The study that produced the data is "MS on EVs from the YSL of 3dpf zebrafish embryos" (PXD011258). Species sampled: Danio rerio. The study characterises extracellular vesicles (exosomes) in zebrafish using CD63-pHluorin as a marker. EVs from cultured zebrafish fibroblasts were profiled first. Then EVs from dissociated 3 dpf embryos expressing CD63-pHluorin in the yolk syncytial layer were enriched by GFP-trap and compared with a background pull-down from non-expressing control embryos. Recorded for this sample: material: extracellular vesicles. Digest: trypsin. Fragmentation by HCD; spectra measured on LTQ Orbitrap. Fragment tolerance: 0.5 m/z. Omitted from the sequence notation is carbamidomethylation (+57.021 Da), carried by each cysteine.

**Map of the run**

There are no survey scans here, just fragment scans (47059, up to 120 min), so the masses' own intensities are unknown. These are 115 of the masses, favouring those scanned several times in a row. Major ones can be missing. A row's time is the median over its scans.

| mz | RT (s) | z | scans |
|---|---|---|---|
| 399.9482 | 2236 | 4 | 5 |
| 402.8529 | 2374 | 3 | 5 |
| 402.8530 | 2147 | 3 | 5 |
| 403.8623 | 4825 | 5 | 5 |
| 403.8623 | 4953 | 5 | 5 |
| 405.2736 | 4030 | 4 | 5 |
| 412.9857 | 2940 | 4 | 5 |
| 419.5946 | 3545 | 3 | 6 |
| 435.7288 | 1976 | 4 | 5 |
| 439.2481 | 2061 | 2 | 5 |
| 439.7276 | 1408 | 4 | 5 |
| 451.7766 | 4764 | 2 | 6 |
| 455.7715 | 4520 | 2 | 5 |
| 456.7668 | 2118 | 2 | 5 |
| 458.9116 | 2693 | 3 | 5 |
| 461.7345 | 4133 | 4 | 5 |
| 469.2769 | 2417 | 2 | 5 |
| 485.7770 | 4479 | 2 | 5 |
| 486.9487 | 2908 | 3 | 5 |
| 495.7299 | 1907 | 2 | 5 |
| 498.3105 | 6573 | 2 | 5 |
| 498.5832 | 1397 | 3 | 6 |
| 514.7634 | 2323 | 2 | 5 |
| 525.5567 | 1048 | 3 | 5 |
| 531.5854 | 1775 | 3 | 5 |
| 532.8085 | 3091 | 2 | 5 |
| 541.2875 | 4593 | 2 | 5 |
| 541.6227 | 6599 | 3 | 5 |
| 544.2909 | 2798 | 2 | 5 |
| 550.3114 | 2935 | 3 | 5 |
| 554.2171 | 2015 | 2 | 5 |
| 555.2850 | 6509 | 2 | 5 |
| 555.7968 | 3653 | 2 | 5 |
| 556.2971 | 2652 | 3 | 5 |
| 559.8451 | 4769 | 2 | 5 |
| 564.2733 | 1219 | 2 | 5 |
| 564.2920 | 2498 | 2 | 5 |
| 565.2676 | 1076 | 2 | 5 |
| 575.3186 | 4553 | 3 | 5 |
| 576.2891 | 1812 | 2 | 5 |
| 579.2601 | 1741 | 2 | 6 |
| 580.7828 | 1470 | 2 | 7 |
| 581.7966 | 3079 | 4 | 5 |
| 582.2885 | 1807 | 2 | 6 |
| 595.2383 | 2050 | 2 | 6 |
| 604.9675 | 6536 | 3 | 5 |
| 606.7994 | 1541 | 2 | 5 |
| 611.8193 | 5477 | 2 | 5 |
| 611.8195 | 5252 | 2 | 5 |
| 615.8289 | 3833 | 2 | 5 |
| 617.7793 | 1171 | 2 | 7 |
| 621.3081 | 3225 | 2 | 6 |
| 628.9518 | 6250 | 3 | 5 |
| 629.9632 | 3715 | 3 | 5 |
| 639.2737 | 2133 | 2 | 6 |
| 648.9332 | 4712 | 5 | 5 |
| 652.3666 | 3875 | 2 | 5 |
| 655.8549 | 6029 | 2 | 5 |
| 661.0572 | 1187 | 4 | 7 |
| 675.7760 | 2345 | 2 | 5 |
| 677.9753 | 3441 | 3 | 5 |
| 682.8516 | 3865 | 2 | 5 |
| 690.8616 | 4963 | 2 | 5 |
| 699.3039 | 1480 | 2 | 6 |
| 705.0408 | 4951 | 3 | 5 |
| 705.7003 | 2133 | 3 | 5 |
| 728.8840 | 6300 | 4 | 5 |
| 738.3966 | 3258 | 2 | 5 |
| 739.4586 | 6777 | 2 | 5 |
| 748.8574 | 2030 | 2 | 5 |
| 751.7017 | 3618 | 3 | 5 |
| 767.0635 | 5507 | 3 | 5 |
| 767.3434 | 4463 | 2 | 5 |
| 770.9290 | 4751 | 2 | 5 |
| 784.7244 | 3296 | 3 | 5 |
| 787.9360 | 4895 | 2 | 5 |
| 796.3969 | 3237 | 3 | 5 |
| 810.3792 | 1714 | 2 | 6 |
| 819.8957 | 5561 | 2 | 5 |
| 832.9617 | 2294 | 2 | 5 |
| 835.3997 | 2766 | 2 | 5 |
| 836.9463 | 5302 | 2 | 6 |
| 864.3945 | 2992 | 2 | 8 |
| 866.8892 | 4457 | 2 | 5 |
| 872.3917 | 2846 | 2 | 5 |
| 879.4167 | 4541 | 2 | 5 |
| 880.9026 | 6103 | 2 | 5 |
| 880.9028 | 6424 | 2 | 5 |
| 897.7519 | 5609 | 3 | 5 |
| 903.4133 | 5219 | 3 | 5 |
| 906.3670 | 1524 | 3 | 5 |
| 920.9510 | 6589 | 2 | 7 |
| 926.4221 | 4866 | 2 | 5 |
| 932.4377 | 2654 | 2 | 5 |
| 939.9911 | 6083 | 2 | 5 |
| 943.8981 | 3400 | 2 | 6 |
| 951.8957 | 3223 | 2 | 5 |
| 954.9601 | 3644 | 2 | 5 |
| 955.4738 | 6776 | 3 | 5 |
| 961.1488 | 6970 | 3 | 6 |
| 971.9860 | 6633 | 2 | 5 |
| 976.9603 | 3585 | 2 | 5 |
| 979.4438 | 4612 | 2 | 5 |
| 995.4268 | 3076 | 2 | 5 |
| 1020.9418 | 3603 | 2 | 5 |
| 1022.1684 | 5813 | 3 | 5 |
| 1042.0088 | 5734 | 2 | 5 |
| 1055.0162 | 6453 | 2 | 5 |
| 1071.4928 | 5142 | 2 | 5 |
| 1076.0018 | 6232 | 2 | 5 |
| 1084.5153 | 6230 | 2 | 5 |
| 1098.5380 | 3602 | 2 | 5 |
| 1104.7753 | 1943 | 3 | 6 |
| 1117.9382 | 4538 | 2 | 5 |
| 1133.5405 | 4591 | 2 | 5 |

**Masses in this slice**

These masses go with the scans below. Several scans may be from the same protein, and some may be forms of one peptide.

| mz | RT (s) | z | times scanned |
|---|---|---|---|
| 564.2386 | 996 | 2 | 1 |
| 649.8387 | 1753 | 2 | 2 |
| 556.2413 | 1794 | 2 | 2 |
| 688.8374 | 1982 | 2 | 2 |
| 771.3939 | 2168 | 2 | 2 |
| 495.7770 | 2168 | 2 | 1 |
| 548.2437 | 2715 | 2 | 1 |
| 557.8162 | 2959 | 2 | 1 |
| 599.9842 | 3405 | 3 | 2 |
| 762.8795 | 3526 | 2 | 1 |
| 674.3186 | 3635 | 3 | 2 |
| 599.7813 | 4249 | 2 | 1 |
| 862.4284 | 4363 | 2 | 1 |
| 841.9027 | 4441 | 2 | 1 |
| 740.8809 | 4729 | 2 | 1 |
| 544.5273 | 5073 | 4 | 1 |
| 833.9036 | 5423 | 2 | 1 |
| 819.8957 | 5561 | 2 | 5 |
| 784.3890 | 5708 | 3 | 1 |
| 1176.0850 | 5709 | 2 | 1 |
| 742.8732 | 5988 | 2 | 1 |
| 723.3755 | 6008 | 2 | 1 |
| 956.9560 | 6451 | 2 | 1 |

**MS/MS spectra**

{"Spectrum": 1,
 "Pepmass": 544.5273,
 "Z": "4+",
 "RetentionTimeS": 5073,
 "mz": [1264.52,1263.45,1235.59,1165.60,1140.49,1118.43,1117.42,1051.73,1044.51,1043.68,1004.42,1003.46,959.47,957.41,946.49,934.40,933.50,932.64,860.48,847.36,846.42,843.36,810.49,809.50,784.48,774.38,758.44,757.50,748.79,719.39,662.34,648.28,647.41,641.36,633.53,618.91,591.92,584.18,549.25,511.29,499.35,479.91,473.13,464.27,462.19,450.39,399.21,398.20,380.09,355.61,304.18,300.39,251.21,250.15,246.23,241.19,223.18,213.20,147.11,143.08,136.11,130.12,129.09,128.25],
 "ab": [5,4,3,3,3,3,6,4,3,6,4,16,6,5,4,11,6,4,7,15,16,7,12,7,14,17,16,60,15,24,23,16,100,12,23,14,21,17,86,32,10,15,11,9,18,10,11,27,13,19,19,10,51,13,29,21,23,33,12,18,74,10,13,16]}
Likeliest peptide: HLFIPFSHEGQYGISSEVK (0.99)
Assigned peaks: 647.41 b11^2; 549.25 y5; 136.11 immonium Y; 757.50 b13^2; 251.21 b2; 511.29 b4; 246.23 y2; 398.20 b3; 719.39 y7; 662.34 y6; 223.18 a2; 462.19 y4; 784.48 y14^2; 147.11 y1; 1165.60 b10

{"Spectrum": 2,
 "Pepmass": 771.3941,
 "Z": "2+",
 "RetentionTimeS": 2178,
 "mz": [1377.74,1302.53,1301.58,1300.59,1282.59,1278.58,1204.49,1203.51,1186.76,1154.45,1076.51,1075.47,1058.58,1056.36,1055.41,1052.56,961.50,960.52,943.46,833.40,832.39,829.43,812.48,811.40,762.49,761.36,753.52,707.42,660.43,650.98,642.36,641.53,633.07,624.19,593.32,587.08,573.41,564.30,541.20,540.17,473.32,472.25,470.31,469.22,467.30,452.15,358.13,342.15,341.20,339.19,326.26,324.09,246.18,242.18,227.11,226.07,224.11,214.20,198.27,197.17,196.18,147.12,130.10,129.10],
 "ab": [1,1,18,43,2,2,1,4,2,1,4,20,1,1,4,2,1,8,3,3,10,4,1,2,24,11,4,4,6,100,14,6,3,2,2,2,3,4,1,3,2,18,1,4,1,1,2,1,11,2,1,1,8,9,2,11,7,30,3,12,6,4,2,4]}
Likeliest peptide: QLPQDQATSTPEVK (0.99)
Assigned peaks: 650.98 y12^2; 1300.59 y12; 214.20 a2; 762.49 p-H2O^2; 1075.47 y10; 1301.58 y12+i; 472.25 y4; 642.36 y6-H2O; 761.36 y7; 832.39 y8; 242.18 b2; 960.52 y9; 246.18 y2; 224.11 b2-H2O; 660.43 y6; 564.30 b5-H2O; 147.12 y1; 129.10 y1-H2O; 707.42 y13^2; 1203.51 y11; 1076.51 y10+i; 943.46 y9-NH3; 833.40 y8+i; 573.41 y5; 593.32 y11-H2O^2; 473.32 y4+i; 339.19 b3; 1278.58 b12-H2O; 961.50 y9+i; 1204.49 y11+i

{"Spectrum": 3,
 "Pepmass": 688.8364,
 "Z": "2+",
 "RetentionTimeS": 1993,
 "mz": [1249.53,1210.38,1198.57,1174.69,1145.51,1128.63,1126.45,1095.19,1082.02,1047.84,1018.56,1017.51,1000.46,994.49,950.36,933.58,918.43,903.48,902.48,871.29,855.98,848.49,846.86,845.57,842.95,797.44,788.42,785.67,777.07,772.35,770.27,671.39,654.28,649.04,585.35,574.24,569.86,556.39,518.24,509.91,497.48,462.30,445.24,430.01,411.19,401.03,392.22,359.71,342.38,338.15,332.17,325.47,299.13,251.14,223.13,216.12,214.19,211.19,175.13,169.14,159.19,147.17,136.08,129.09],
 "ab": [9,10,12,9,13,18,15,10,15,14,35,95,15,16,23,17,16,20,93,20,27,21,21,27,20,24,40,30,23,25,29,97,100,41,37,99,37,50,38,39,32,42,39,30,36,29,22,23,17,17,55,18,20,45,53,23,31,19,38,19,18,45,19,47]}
Likeliest peptide: GSSQDNTIELNAK (0.99)
Assigned peaks: 574.24 y5; 1017.51 y9; 902.48 y8; 332.17 y3; 129.09 y1-H2O; 147.17 y1; 788.42 y7; 445.24 y4; 1018.56 y9+i; 903.48 y8+i; 1128.63 y10-NH3; 1000.46 y9-NH3; 1145.51 y10

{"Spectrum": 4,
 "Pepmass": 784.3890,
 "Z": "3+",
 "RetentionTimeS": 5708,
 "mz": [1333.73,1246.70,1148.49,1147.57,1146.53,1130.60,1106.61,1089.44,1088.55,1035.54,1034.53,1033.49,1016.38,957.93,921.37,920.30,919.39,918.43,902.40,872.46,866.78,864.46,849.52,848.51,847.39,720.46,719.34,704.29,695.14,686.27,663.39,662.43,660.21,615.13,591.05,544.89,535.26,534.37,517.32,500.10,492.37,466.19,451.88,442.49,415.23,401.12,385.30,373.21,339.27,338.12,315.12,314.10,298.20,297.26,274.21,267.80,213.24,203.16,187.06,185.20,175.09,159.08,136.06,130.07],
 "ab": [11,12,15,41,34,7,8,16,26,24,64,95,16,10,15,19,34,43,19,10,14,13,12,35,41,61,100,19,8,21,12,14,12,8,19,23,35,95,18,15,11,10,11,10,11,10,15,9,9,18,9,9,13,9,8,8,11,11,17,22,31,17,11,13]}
Likeliest peptide: TTECVLSEVSVIDAQGQPVYR (0.99)
Assigned peaks: 719.34 y6; 1033.49 y9; 534.37 y4; 1034.53 y9+i; 720.46 y6+i; 918.43 y8; 847.39 y7; 535.26 y4+i; 1146.53 y10; 175.09 y1; 544.89 b10-H2O^2; 686.27 b6-H2O; 704.29 b6; 591.05 b5; 902.40 b8-H2O; 338.12 y2; 517.32 y9^2 or y4-NH3; 1016.38 y9-NH3; 662.43 y5; 203.16 b2; 136.06 immonium Y; 957.93 b18^2; 314.10 b3-H2O; 1106.61 b10; 267.80 y4^2

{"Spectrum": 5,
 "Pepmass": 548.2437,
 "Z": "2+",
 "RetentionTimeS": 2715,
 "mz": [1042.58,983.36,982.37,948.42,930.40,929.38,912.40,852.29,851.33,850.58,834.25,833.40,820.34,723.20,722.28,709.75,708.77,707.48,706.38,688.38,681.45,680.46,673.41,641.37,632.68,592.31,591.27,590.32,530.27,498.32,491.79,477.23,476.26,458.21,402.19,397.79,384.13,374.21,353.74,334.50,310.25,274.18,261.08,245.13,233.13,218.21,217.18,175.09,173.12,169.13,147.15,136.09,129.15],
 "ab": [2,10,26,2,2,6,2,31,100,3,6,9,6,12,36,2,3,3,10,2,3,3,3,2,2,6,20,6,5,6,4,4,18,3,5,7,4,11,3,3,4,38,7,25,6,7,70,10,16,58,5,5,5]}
Likeliest peptide: LMEMDSDVR (0.99)
Assigned peaks: 851.33 y7; 217.18 a2; 274.18 y2; 722.28 y6; 852.29 y7+i; 982.37 y8; 245.13 b2; 591.27 y5; 476.26 y4; 723.20 y6+i; 374.21 b3; 175.09 y1; 983.36 y8+i; 833.40 y7-H2O; 491.79 y8^2; 458.21 y4-H2O

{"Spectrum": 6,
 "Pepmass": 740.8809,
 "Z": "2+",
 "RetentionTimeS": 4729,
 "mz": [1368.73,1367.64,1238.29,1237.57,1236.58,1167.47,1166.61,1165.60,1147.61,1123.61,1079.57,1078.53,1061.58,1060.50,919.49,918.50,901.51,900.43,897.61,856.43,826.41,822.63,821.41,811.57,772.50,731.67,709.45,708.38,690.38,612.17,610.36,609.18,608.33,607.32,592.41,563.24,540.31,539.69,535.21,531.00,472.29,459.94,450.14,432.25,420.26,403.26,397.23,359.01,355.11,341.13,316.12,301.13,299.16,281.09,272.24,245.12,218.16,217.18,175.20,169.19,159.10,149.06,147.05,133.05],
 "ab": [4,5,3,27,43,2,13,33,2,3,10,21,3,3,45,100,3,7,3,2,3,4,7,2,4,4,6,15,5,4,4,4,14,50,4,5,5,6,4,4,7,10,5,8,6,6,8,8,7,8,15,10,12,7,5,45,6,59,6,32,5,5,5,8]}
Likeliest peptide: IMASCPLTPLSYK (0.99)
Assigned peaks: 918.50 y8; 217.18 a2; 607.32 y5; 245.12 b2; 919.49 y8+i; 1236.58 y11; 1165.60 y10; 1237.57 y11+i; 1078.53 y9; 708.38 y6; 316.12 b3; 608.33 y5+i; 1166.61 y10+i; 299.16 b3-NH3; 459.94 y8^2; 1079.57 y9+i; 397.23 y3; 821.41 y7; 900.43 y8-H2O; 709.45 y6+i; 403.26 b4; 690.38 y6-H2O; 563.24 b5; 1367.64 y12; 147.05 y1; 1368.73 y12+i; 535.21 a5; 1061.58 y9-NH3; 1060.50 y9-H2O; 856.43 b8-H2O; 1147.61 y10-H2O

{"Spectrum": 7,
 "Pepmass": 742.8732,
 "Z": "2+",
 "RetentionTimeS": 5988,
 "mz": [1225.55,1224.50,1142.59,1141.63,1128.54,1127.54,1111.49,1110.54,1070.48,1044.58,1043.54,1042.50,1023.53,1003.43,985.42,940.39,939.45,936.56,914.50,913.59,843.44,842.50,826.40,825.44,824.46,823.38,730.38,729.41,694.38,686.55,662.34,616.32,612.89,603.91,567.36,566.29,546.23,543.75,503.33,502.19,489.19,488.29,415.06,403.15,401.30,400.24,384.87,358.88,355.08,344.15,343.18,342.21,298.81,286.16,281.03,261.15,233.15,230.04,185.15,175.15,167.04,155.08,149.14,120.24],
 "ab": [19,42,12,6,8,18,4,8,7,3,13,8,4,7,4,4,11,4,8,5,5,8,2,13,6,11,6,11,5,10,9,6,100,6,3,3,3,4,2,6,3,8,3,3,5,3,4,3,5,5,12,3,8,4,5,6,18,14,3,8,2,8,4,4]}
Likeliest peptide: IFPGMNYCTILR (0.99)
Assigned peaks: 612.89 y10^2; 1224.50 y10; 1225.55 y10+i; 233.15 a2; 1127.54 y9; 825.44 y6; 823.38 b7; 939.45 y7; 686.55 y11^2; 662.34 y5; 175.15 y1; 1110.54 y9-NH3; 1128.54 y9+i; 1070.48 y8; 824.46 b7+i; 261.15 b2; 502.19 y4; 401.30 y3; 1111.49 y9-NH3+i; 940.39 y7+i; 546.23 b5; 826.40 y6+i; 503.33 y4+i

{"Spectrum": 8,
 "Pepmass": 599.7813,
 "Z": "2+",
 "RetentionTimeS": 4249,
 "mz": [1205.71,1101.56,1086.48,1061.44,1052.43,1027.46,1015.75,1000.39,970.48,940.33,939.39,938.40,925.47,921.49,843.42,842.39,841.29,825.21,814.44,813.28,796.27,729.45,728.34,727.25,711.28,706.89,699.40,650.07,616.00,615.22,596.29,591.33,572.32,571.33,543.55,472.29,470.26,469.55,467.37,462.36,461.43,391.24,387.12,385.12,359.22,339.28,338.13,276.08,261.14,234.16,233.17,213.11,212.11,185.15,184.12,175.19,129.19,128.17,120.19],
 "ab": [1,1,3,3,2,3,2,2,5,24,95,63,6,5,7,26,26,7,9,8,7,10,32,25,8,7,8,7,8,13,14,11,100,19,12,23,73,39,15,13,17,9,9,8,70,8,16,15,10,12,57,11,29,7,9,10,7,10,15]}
Likeliest peptide: LFPNMEEYR (0.99)
Assigned peaks: 938.40 y7; 233.17 a2; 469.55 y7^2; 841.29 y6; 727.25 y5; 472.29 b4; 338.13 y2; 120.19 immonium F; 467.37 y3; 596.29 y4; 543.55 y8^2; 261.14 b2; 175.19 y1; 921.49 y7-NH3

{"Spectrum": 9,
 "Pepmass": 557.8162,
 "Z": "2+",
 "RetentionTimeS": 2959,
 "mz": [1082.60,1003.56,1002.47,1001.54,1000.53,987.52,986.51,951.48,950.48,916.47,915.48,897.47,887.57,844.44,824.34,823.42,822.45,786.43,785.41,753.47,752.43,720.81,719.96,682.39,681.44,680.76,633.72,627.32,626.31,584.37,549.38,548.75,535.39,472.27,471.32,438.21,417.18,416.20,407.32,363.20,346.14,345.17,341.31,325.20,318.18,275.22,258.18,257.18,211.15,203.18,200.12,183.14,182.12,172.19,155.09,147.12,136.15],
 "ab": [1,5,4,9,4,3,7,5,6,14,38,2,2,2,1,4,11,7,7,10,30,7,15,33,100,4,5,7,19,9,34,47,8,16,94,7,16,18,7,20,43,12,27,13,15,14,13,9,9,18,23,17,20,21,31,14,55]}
Likeliest peptide: QAYAPLPVQK (0.99)
Assigned peaks: 681.44 y6; 471.32 y4; 136.15 immonium Y; 548.75 p-H2O^2; 346.14 b3-NH3; 915.48 y8; 682.39 y6+i; 752.43 y7; 341.31 y6^2; 200.12 b2; 172.19 a2; 182.12 b2-H2O; 363.20 b3; 626.31 b6-H2O; 416.20 b4-H2O; 472.27 y4+i; 916.47 y8+i; 147.12 y1; 275.22 y2; 258.18 y2-NH3; 345.17 b3-H2O; 822.45 b8-H2O; 753.47 y7+i; 257.18 y2-H2O; 584.37 y5; 986.51 y9; 950.48 b9-H2O; 987.52 y9+i

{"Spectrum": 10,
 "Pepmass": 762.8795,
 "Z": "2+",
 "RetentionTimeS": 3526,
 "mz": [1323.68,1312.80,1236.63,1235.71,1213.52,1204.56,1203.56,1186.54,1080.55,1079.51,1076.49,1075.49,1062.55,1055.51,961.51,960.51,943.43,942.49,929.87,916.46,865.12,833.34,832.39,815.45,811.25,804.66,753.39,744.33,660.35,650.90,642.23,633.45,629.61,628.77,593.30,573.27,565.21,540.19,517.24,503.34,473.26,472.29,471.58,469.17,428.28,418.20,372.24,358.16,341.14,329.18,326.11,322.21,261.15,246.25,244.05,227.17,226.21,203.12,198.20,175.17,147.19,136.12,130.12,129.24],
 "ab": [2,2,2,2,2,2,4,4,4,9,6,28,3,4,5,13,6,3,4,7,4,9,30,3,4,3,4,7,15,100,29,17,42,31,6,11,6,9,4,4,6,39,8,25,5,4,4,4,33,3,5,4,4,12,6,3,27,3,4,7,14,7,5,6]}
Relative to scan 2, this peptide measures about 17.03 Da lighter. Recurring here: scan 2's y4, y5, y6, y8, y9, y10, y11 and y12^2. Moved by the same mass: that scan's b3 to 322.21.
Likeliest peptide: (pyro)-QLPQDQATSTPEVK (0.99)
Assigned peaks: 650.90 y12^2; 472.29 y4; 832.39 y8; 1075.49 y10; 660.35 y6; 147.19 y1; 960.51 y9; 246.25 y2; 573.27 y5; 833.34 y8+i; 744.33 y7-NH3; 943.43 y9-NH3; 593.30 y11-H2O^2; 473.26 y4+i; 1076.49 y10+i; 565.21 b5; 961.51 y9+i; 1186.54 y11-NH3; 1203.56 y11; 322.21 b3; 358.16 y3-NH3; 372.24 y7-H2O^2; 942.49 y9-H2O; 815.45 y8-NH3; 1204.56 y11+i

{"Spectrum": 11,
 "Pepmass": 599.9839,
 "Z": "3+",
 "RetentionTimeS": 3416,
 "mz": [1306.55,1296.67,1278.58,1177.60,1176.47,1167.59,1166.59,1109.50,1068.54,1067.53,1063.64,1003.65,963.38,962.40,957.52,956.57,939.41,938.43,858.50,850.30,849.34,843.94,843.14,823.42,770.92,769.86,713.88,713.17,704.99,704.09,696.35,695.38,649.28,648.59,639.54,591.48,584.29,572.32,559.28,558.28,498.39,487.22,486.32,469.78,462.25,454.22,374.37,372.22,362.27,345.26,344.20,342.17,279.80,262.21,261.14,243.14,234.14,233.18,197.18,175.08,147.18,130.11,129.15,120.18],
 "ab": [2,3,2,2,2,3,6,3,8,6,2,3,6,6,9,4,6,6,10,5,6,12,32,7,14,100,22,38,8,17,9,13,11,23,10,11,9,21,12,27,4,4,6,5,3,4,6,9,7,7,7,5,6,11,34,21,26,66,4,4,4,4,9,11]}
Likeliest peptide: LFIEEVEDKHPVQSK (0.99)
Assigned peaks: 769.86 y13^2; 233.18 a2; 713.17 y12^2; 261.14 b2; 843.14 y14^2; 558.28 y5; 648.59 y11^2; 243.14 b2-H2O; 704.09 y12-H2O^2; 695.38 y6; 559.28 y5+i; 120.18 immonium F; 639.54 y11-H2O^2; 129.15 y1-H2O; 584.29 y10^2; 957.52 b8-H2O; 345.26 y3-NH3; 823.42 y7; 362.27 y3; 344.20 y3-H2O; 1067.53 y9; 279.80 y5^2; 374.37 b3; 938.43 y8; 1166.59 y10; 147.18 y1; 1167.59 y10+i

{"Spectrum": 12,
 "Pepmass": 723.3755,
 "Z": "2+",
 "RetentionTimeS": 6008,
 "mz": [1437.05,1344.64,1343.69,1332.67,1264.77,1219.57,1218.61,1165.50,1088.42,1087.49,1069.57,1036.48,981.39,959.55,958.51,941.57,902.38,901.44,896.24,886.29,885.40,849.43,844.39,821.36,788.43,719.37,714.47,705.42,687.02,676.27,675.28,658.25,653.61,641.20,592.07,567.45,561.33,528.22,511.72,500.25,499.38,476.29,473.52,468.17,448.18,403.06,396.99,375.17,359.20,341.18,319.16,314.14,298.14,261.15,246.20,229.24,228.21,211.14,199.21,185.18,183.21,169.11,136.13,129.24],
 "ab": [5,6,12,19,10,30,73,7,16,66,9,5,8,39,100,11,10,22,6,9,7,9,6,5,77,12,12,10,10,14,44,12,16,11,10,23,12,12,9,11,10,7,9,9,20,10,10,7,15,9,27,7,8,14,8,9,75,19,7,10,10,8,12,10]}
Likeliest peptide: INMEGLLNLESGR (0.99)
Assigned peaks: 958.51 y9; 788.43 y7; 228.21 b2; 1218.61 y11; 1087.49 y10; 675.28 y6; 959.55 y9+i; 1219.57 y11+i; 319.16 y3; 901.44 y8; 448.18 y4; 1332.67 y12; 211.14 b2-NH3; 1088.42 y10+i; 359.20 b3; 676.27 y6+i; 561.33 y5; 528.22 b5-NH3; 714.47 p-H2O^2; 658.25 b6; 641.20 b6-NH3; 941.57 y9-NH3; 902.38 y8+i; 341.18 b3-H2O; 1069.57 y10-H2O; 885.40 b8

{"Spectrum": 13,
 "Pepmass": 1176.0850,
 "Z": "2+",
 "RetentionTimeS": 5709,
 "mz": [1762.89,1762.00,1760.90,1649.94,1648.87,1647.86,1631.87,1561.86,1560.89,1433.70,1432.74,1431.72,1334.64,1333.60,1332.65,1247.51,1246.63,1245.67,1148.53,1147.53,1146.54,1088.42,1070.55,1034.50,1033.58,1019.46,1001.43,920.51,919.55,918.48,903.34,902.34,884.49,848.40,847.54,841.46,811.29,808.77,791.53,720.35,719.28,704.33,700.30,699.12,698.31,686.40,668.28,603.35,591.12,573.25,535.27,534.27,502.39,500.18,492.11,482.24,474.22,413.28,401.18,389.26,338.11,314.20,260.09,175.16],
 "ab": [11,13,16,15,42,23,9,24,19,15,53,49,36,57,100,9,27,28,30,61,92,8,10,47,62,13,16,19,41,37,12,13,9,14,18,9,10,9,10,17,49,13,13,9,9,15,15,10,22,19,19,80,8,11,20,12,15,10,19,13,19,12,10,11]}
The same neutral mass as scan 4, in a different charge state and at about the same time. Shared peaks include scan 4's b6, y2, y4, y6, y7, y8, y9 and y10.
Likeliest peptide: TTECVLSEVSVIDAQGQPVYR (0.99)
Assigned peaks: 1332.65 y12; 1146.54 y10; 534.27 y4; 1033.58 y9; 1147.53 y10+i; 1333.60 y12+i; 1432.74 y13+i; 1431.72 y13; 719.28 y6; 1034.50 y9+i; 918.48 y8; 1245.67 y11; 1246.63 y11+i; 1647.86 y15; 591.12 b5; 492.11 b4; 573.25 b5-H2O; 535.27 y4+i; 338.11 y2; 1560.89 y14; 847.54 y7; 720.35 y6+i; 1760.90 y16; 1001.43 b9-H2O; 474.22 b4-H2O; 686.40 b6-H2O; 1762.00 y16+i; 1019.46 b9; 704.33 b6; 902.34 b8-H2O; 314.20 b3-H2O; 175.16 y1 or a2; 1088.42 b10-H2O

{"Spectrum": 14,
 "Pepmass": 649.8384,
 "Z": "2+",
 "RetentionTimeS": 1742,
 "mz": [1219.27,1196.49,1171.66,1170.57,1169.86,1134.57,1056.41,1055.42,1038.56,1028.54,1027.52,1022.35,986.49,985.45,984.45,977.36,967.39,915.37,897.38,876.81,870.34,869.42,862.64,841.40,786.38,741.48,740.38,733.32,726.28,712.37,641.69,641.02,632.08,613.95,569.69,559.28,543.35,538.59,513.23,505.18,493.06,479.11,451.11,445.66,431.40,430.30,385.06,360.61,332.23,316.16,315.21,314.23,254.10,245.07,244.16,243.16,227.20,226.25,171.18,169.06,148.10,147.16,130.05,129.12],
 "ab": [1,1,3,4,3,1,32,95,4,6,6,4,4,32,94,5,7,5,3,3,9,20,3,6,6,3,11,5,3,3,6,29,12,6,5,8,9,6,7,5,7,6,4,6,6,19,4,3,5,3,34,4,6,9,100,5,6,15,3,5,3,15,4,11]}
Likeliest peptide: NRLEQVEDAPK (0.99)
Assigned peaks: 244.16 y2; 1055.42 b9; 984.45 b8; 315.21 y3; 1056.41 b9+i; 985.45 b8+i; 641.02 p-H2O^2; 869.42 b7; 430.30 y4; 147.16 y1; 226.25 y2-H2O; 129.12 y1-H2O; 740.38 b6; 870.34 b7+i; 559.28 y5; 513.23 b4; 967.39 b8-NH3; 1028.54 y9; 786.38 y7; 254.10 b2-NH3; 1027.52 a9; 431.40 y4+i; 841.40 a7; 915.37 y8; 243.16 a2; 1038.56 b9-NH3; 712.37 a6; 897.38 y8-H2O; 741.48 b6+i; 1134.57 b10-H2O

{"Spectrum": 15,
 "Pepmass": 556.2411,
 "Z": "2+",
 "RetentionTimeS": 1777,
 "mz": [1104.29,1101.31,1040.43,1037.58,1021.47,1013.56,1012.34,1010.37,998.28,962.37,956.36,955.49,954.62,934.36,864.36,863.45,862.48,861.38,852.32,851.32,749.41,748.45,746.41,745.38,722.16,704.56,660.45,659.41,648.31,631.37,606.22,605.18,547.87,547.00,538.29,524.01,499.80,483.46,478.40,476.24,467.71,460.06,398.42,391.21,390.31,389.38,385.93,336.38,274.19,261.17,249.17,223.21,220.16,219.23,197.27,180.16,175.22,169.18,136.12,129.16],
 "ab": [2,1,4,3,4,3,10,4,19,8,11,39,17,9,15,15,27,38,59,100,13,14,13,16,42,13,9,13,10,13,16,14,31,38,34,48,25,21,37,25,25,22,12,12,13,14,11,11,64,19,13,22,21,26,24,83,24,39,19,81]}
Against scan 5, the neutral mass is about 15.99 Da heavier. Shared peaks include that scan's y1, y2, y4, y6 and y7. Moved by the same mass, divided by the ion's charge: scan 5's b2 to 261.17, y8 to 998.28, y8^2 to 499.80.
Likeliest peptide: LM(ox)EMDSDVR (0.99)
Assigned peaks: 851.32 y7; 274.19 y2; 852.32 y7+i; 722.16 y6; 547.00 p-H2O^2; 476.24 y4; 499.80 y8^2; 175.22 y1; 261.17 b2; 998.28 y8

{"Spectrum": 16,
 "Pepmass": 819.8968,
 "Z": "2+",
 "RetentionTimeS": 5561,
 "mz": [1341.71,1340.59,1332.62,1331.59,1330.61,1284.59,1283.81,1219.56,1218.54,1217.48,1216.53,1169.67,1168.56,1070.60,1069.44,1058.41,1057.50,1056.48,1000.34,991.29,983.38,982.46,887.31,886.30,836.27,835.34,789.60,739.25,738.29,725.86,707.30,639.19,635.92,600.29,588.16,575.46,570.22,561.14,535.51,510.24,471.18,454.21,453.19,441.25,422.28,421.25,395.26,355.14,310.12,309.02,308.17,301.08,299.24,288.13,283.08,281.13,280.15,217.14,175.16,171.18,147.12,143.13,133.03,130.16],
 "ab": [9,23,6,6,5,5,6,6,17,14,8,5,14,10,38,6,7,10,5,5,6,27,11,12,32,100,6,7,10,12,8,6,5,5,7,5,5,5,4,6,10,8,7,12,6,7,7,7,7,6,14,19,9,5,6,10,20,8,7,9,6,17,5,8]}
Likeliest peptide: AVQGDVSFPPMDFTK (0.99)
Assigned peaks: 835.34 y7; 1069.44 y9; 836.27 y7+i; 982.46 y8; 1340.59 y12; 143.13 a2; 1168.56 y10; 725.86 y13-H2O^2; 738.29 y6; 1070.60 y9+i; 471.18 b5; 299.24 b3; 171.18 b2; 1341.71 y12+i; 130.16 y1-NH3; 454.21 b5-NH3; 1216.53 a12; 453.19 b5-H2O; 395.26 y3; 983.38 y8+i; 147.12 y1; 639.19 b7-H2O; 510.24 y4; 1169.67 y10+i; 570.22 b6

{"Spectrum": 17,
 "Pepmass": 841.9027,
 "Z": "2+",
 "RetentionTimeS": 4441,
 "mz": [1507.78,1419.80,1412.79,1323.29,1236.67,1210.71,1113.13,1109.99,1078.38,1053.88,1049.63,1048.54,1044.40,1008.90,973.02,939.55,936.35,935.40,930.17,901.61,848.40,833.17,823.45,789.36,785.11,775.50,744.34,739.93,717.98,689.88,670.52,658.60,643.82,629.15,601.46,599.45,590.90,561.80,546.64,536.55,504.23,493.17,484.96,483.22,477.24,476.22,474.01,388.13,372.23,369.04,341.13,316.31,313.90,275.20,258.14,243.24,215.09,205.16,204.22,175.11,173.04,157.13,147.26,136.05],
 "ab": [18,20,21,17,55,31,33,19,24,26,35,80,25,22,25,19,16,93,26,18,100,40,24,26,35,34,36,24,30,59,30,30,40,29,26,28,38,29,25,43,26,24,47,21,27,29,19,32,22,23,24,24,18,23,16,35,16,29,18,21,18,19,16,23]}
Likeliest peptide: IEGM(ox)GMISGTVDDTLK (0.98)
Assigned peaks: 848.40 y8; 935.40 y9; 1048.54 y10; 1236.67 y12; 833.17 p-H2O^2; 243.24 b2; 1049.63 y10+i; 476.22 y4; 504.23 b5; 215.09 a2; 936.35 y9+i; 147.26 y1

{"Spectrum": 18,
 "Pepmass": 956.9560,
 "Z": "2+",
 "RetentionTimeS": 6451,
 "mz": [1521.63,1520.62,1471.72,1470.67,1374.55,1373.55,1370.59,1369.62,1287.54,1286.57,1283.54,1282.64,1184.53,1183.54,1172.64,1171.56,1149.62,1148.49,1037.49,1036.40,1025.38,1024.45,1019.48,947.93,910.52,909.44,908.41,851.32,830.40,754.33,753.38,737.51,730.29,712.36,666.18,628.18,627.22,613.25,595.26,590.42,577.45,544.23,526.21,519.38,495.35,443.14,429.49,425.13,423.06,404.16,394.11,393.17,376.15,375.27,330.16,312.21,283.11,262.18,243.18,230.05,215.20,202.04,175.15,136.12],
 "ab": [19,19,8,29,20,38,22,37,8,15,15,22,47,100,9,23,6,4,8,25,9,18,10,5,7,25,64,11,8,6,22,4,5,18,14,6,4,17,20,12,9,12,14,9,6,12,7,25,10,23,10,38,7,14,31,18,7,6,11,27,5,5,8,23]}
Likeliest peptide: (ac)-EASLTSVFQGNAFDGTAR (0.85); none of these (0.15)
Assigned peaks: 1183.54 y11; 908.41 y9; 1184.53 y11+i; 1369.62 y13; 330.16 b3; 1470.67 y14; 909.44 y9+i; 1036.40 y10; 425.13 b4-H2O; 404.16 y4; 1370.59 y13+i; 1282.64 y12; 712.36 b7-H2O; 312.21 b3-H2O; 613.25 b6-H2O; 1283.54 y12+i; 666.18 y6; 526.21 b5-H2O; 544.23 b5; 443.14 b4; 851.32 y8; 243.18 b2; 1019.48 y10-NH3; 1037.49 y10+i; 1471.72 y14+i; 175.15 y1; 947.93 p-H2O^2; 730.29 b7; 215.20 a2; 1148.49 a11; 737.51 y7

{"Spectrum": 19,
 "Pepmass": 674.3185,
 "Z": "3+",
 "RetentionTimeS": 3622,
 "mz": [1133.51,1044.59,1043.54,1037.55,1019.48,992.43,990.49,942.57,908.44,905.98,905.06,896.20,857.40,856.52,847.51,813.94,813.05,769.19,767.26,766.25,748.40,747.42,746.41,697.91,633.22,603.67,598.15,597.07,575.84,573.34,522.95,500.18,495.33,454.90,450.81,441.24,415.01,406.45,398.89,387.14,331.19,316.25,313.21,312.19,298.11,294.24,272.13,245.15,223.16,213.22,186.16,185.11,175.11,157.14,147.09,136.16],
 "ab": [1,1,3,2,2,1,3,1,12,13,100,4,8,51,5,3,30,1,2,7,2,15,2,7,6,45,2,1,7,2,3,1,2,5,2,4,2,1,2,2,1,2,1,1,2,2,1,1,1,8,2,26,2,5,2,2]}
Likeliest peptide: IVPSMVEDRIDSTECNR (0.99)
Assigned peaks: 905.06 y15^2; 856.52 y14^2; 603.67 y15^3; 813.05 y13^2; 185.11 a2; 747.42 y12^2; 213.22 b2; 766.25 y6; 575.84 y9^2; 697.91 y11^2; 633.22 y10^2; 847.51 y14-H2O^2; 157.14 y1-H2O; 441.24 y7^2; 767.26 y6+i

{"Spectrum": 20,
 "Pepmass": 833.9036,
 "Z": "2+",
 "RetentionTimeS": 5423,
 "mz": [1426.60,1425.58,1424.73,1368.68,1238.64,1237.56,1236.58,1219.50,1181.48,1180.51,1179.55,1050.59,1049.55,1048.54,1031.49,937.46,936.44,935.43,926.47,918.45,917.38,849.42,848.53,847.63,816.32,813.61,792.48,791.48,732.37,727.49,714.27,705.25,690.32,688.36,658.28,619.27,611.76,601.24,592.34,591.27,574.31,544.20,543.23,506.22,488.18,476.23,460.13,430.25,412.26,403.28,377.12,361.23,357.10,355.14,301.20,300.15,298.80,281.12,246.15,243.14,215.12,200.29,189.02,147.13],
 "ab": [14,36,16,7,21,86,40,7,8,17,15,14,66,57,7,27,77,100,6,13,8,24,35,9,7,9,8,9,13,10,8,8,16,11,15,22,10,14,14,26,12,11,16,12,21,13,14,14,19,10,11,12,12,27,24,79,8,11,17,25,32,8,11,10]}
Against scan 17, the neutral mass is about 16.00 Da lighter. Recurring here: scan 17's b2, y1, y4, y8, y9, y10 and y12. Shifted by that mass: that scan's b5 to 488.18.
Likeliest peptide: IEGMGMISGTVDDTLK (0.99)
Assigned peaks: 935.43 y9; 300.15 b3; 936.44 y9+i; 1048.54 y10; 1236.58 y12; 848.53 y8; 215.12 a2; 591.27 y5; 243.14 b2; 849.42 y8+i; 619.27 b6; 488.18 b5; 690.32 y6; 1424.73 y14; 1179.55 y11; 601.24 b6-H2O; 460.13 a5; 732.37 b7; 918.45 y9-NH3; 476.23 y4; 574.31 y5-NH3; 361.23 y3; 403.28 a4; 147.13 y1; 791.48 y7; 714.27 b7-H2O; 917.38 y9-H2O; 1219.50 y12-NH3; 1031.49 y10-NH3

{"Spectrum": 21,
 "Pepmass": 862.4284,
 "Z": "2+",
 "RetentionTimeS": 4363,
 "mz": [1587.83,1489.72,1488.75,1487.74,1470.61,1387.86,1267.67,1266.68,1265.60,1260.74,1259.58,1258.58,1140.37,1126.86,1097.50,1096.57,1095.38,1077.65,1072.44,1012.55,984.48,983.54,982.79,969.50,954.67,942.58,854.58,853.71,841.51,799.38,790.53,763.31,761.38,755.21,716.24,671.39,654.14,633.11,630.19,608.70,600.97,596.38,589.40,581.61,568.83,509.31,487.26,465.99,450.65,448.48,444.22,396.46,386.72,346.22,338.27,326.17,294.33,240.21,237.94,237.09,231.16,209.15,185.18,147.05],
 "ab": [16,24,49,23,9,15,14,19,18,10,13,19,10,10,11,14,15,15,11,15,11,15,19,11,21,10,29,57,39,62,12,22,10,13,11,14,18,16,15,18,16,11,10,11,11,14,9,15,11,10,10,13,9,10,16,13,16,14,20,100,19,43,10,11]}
Likeliest peptide: HVTQYINLCAETFK (0.99)
Assigned peaks: 237.09 b2; 853.71 p-H2O^2; 209.15 a2; 1487.74 y12; 1258.58 y10; 294.33 y2; 338.27 b3; 630.19 y10^2; 1095.38 y9; 1077.65 y9-H2O; 1259.58 y10+i; 755.21 y6; 147.05 y1; 969.50 b8

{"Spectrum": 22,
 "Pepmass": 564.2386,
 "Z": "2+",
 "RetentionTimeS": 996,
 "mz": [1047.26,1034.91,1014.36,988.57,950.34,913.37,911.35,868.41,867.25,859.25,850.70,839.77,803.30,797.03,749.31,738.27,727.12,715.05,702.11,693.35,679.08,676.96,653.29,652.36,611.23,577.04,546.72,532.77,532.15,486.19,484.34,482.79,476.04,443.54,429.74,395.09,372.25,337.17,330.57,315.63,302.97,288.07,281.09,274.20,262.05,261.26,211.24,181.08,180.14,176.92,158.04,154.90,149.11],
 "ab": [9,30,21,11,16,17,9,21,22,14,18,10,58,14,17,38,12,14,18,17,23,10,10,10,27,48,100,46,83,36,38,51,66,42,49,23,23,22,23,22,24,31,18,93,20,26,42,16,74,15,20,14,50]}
Compared with scan 15, the neutral mass is about 16.00 Da heavier. Recurring here: that scan's b2, y2 and y4. Shifted by that mass: scan 15's y6 to 738.27, y7 to 867.25, y8 to 1014.36.
Likeliest peptide: LM(ox)EM(ox)DSDVR (0.98)
Assigned peaks: 274.20 y2; 476.04 y4; 738.27 y6; 261.26 b2; 372.25 b3-H2O or y3-NH3; 867.25 y7; 1014.36 y8; 158.04 y1-NH3; 652.36 b5

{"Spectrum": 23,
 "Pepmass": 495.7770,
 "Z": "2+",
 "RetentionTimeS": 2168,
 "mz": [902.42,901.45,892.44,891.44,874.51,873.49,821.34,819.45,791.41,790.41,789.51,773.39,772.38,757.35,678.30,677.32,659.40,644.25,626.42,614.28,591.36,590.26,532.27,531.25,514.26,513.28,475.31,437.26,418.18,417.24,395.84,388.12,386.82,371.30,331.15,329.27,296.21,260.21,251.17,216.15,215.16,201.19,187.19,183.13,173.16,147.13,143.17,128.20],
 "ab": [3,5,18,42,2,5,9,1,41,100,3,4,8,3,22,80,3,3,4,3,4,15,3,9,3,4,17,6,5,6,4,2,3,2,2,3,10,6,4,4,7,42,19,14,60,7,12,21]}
Likeliest peptide: VTLSDSQIK (0.99)
Assigned peaks: 790.41 y7; 677.32 y6; 173.16 a2; 891.44 y8; 201.19 b2; 791.41 y7+i; 678.30 y6+i; 892.44 y8+i; 475.31 y4; 590.26 y5; 183.13 b2-H2O; 296.21 b3-H2O; 772.38 y7-H2O; 147.13 y1; 260.21 y2; 873.49 y8-H2O; 591.36 y5+i; 395.84 y7^2; 659.40 y6-H2O; 388.12 y3; 371.30 y3-NH3

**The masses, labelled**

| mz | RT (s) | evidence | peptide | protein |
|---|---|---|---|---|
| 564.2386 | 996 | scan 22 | LM(ox)EM(ox)DSDVR | apoba |
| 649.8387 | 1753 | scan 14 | NRLEQVEDAPK | apoba |
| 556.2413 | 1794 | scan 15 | LM(ox)EMDSDVR | apoba |
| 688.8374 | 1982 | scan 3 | GSSQDNTIELNAK | apoba |
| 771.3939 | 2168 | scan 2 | QLPQDQATSTPEVK | apoba |
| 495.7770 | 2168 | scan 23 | VTLSDSQIK | apoba |
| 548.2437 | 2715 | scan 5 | LMEMDSDVR | apoba |
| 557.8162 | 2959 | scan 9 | QAYAPLPVQK | apoba |
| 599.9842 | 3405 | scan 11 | LFIEEVEDKHPVQSK | apoba |
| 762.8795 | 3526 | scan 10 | (pyro)-QLPQDQATSTPEVK | apoba |
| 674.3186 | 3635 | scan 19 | IVPSMVEDRIDSTECNR | apoba |
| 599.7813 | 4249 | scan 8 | LFPNMEEYR | apoba |
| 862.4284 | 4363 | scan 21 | HVTQYINLCAETFK | apoba |
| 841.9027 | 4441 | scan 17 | IEGM(ox)GMISGTVDDTLK | apoba |
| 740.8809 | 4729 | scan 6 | IMASCPLTPLSYK | apoba |
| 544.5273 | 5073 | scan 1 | HLFIPFSHEGQYGISSEVK | apoba |
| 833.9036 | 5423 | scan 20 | IEGMGMISGTVDDTLK | apoba |
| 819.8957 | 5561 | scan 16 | AVQGDVSFPPMDFTK | apoba |
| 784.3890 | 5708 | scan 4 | TTECVLSEVSVIDAQGQPVYR | apoba |
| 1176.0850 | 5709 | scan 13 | TTECVLSEVSVIDAQGQPVYR | apoba |
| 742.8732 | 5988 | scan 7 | IFPGMNYCTILR | apoba |
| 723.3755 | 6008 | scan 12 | INMEGLLNLESGR | apoba |
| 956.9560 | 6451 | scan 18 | (ac)-EASLTSVFQGNAFDGTAR | apoba |

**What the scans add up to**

- Scans 1, 2, 3, 4, 5, 6, 7, 8, 9, 10, 11, 12, 13, 14, 15, 16, 17, 18, 19, 20, 21, 22 and 23: 18 peptides of Apolipoprotein B-100 (apoba, A0A8N7T7N7). These scans cover residues 85-105, 253-271, 297-311, 440-453, 503-512, 520-528, 603-617, 741-751, 773-786, 892-900, 929-957, 1168-1176, 1358-1386, 1593-1605, 1655-1667 and 1674-1691 of its 4416 residues.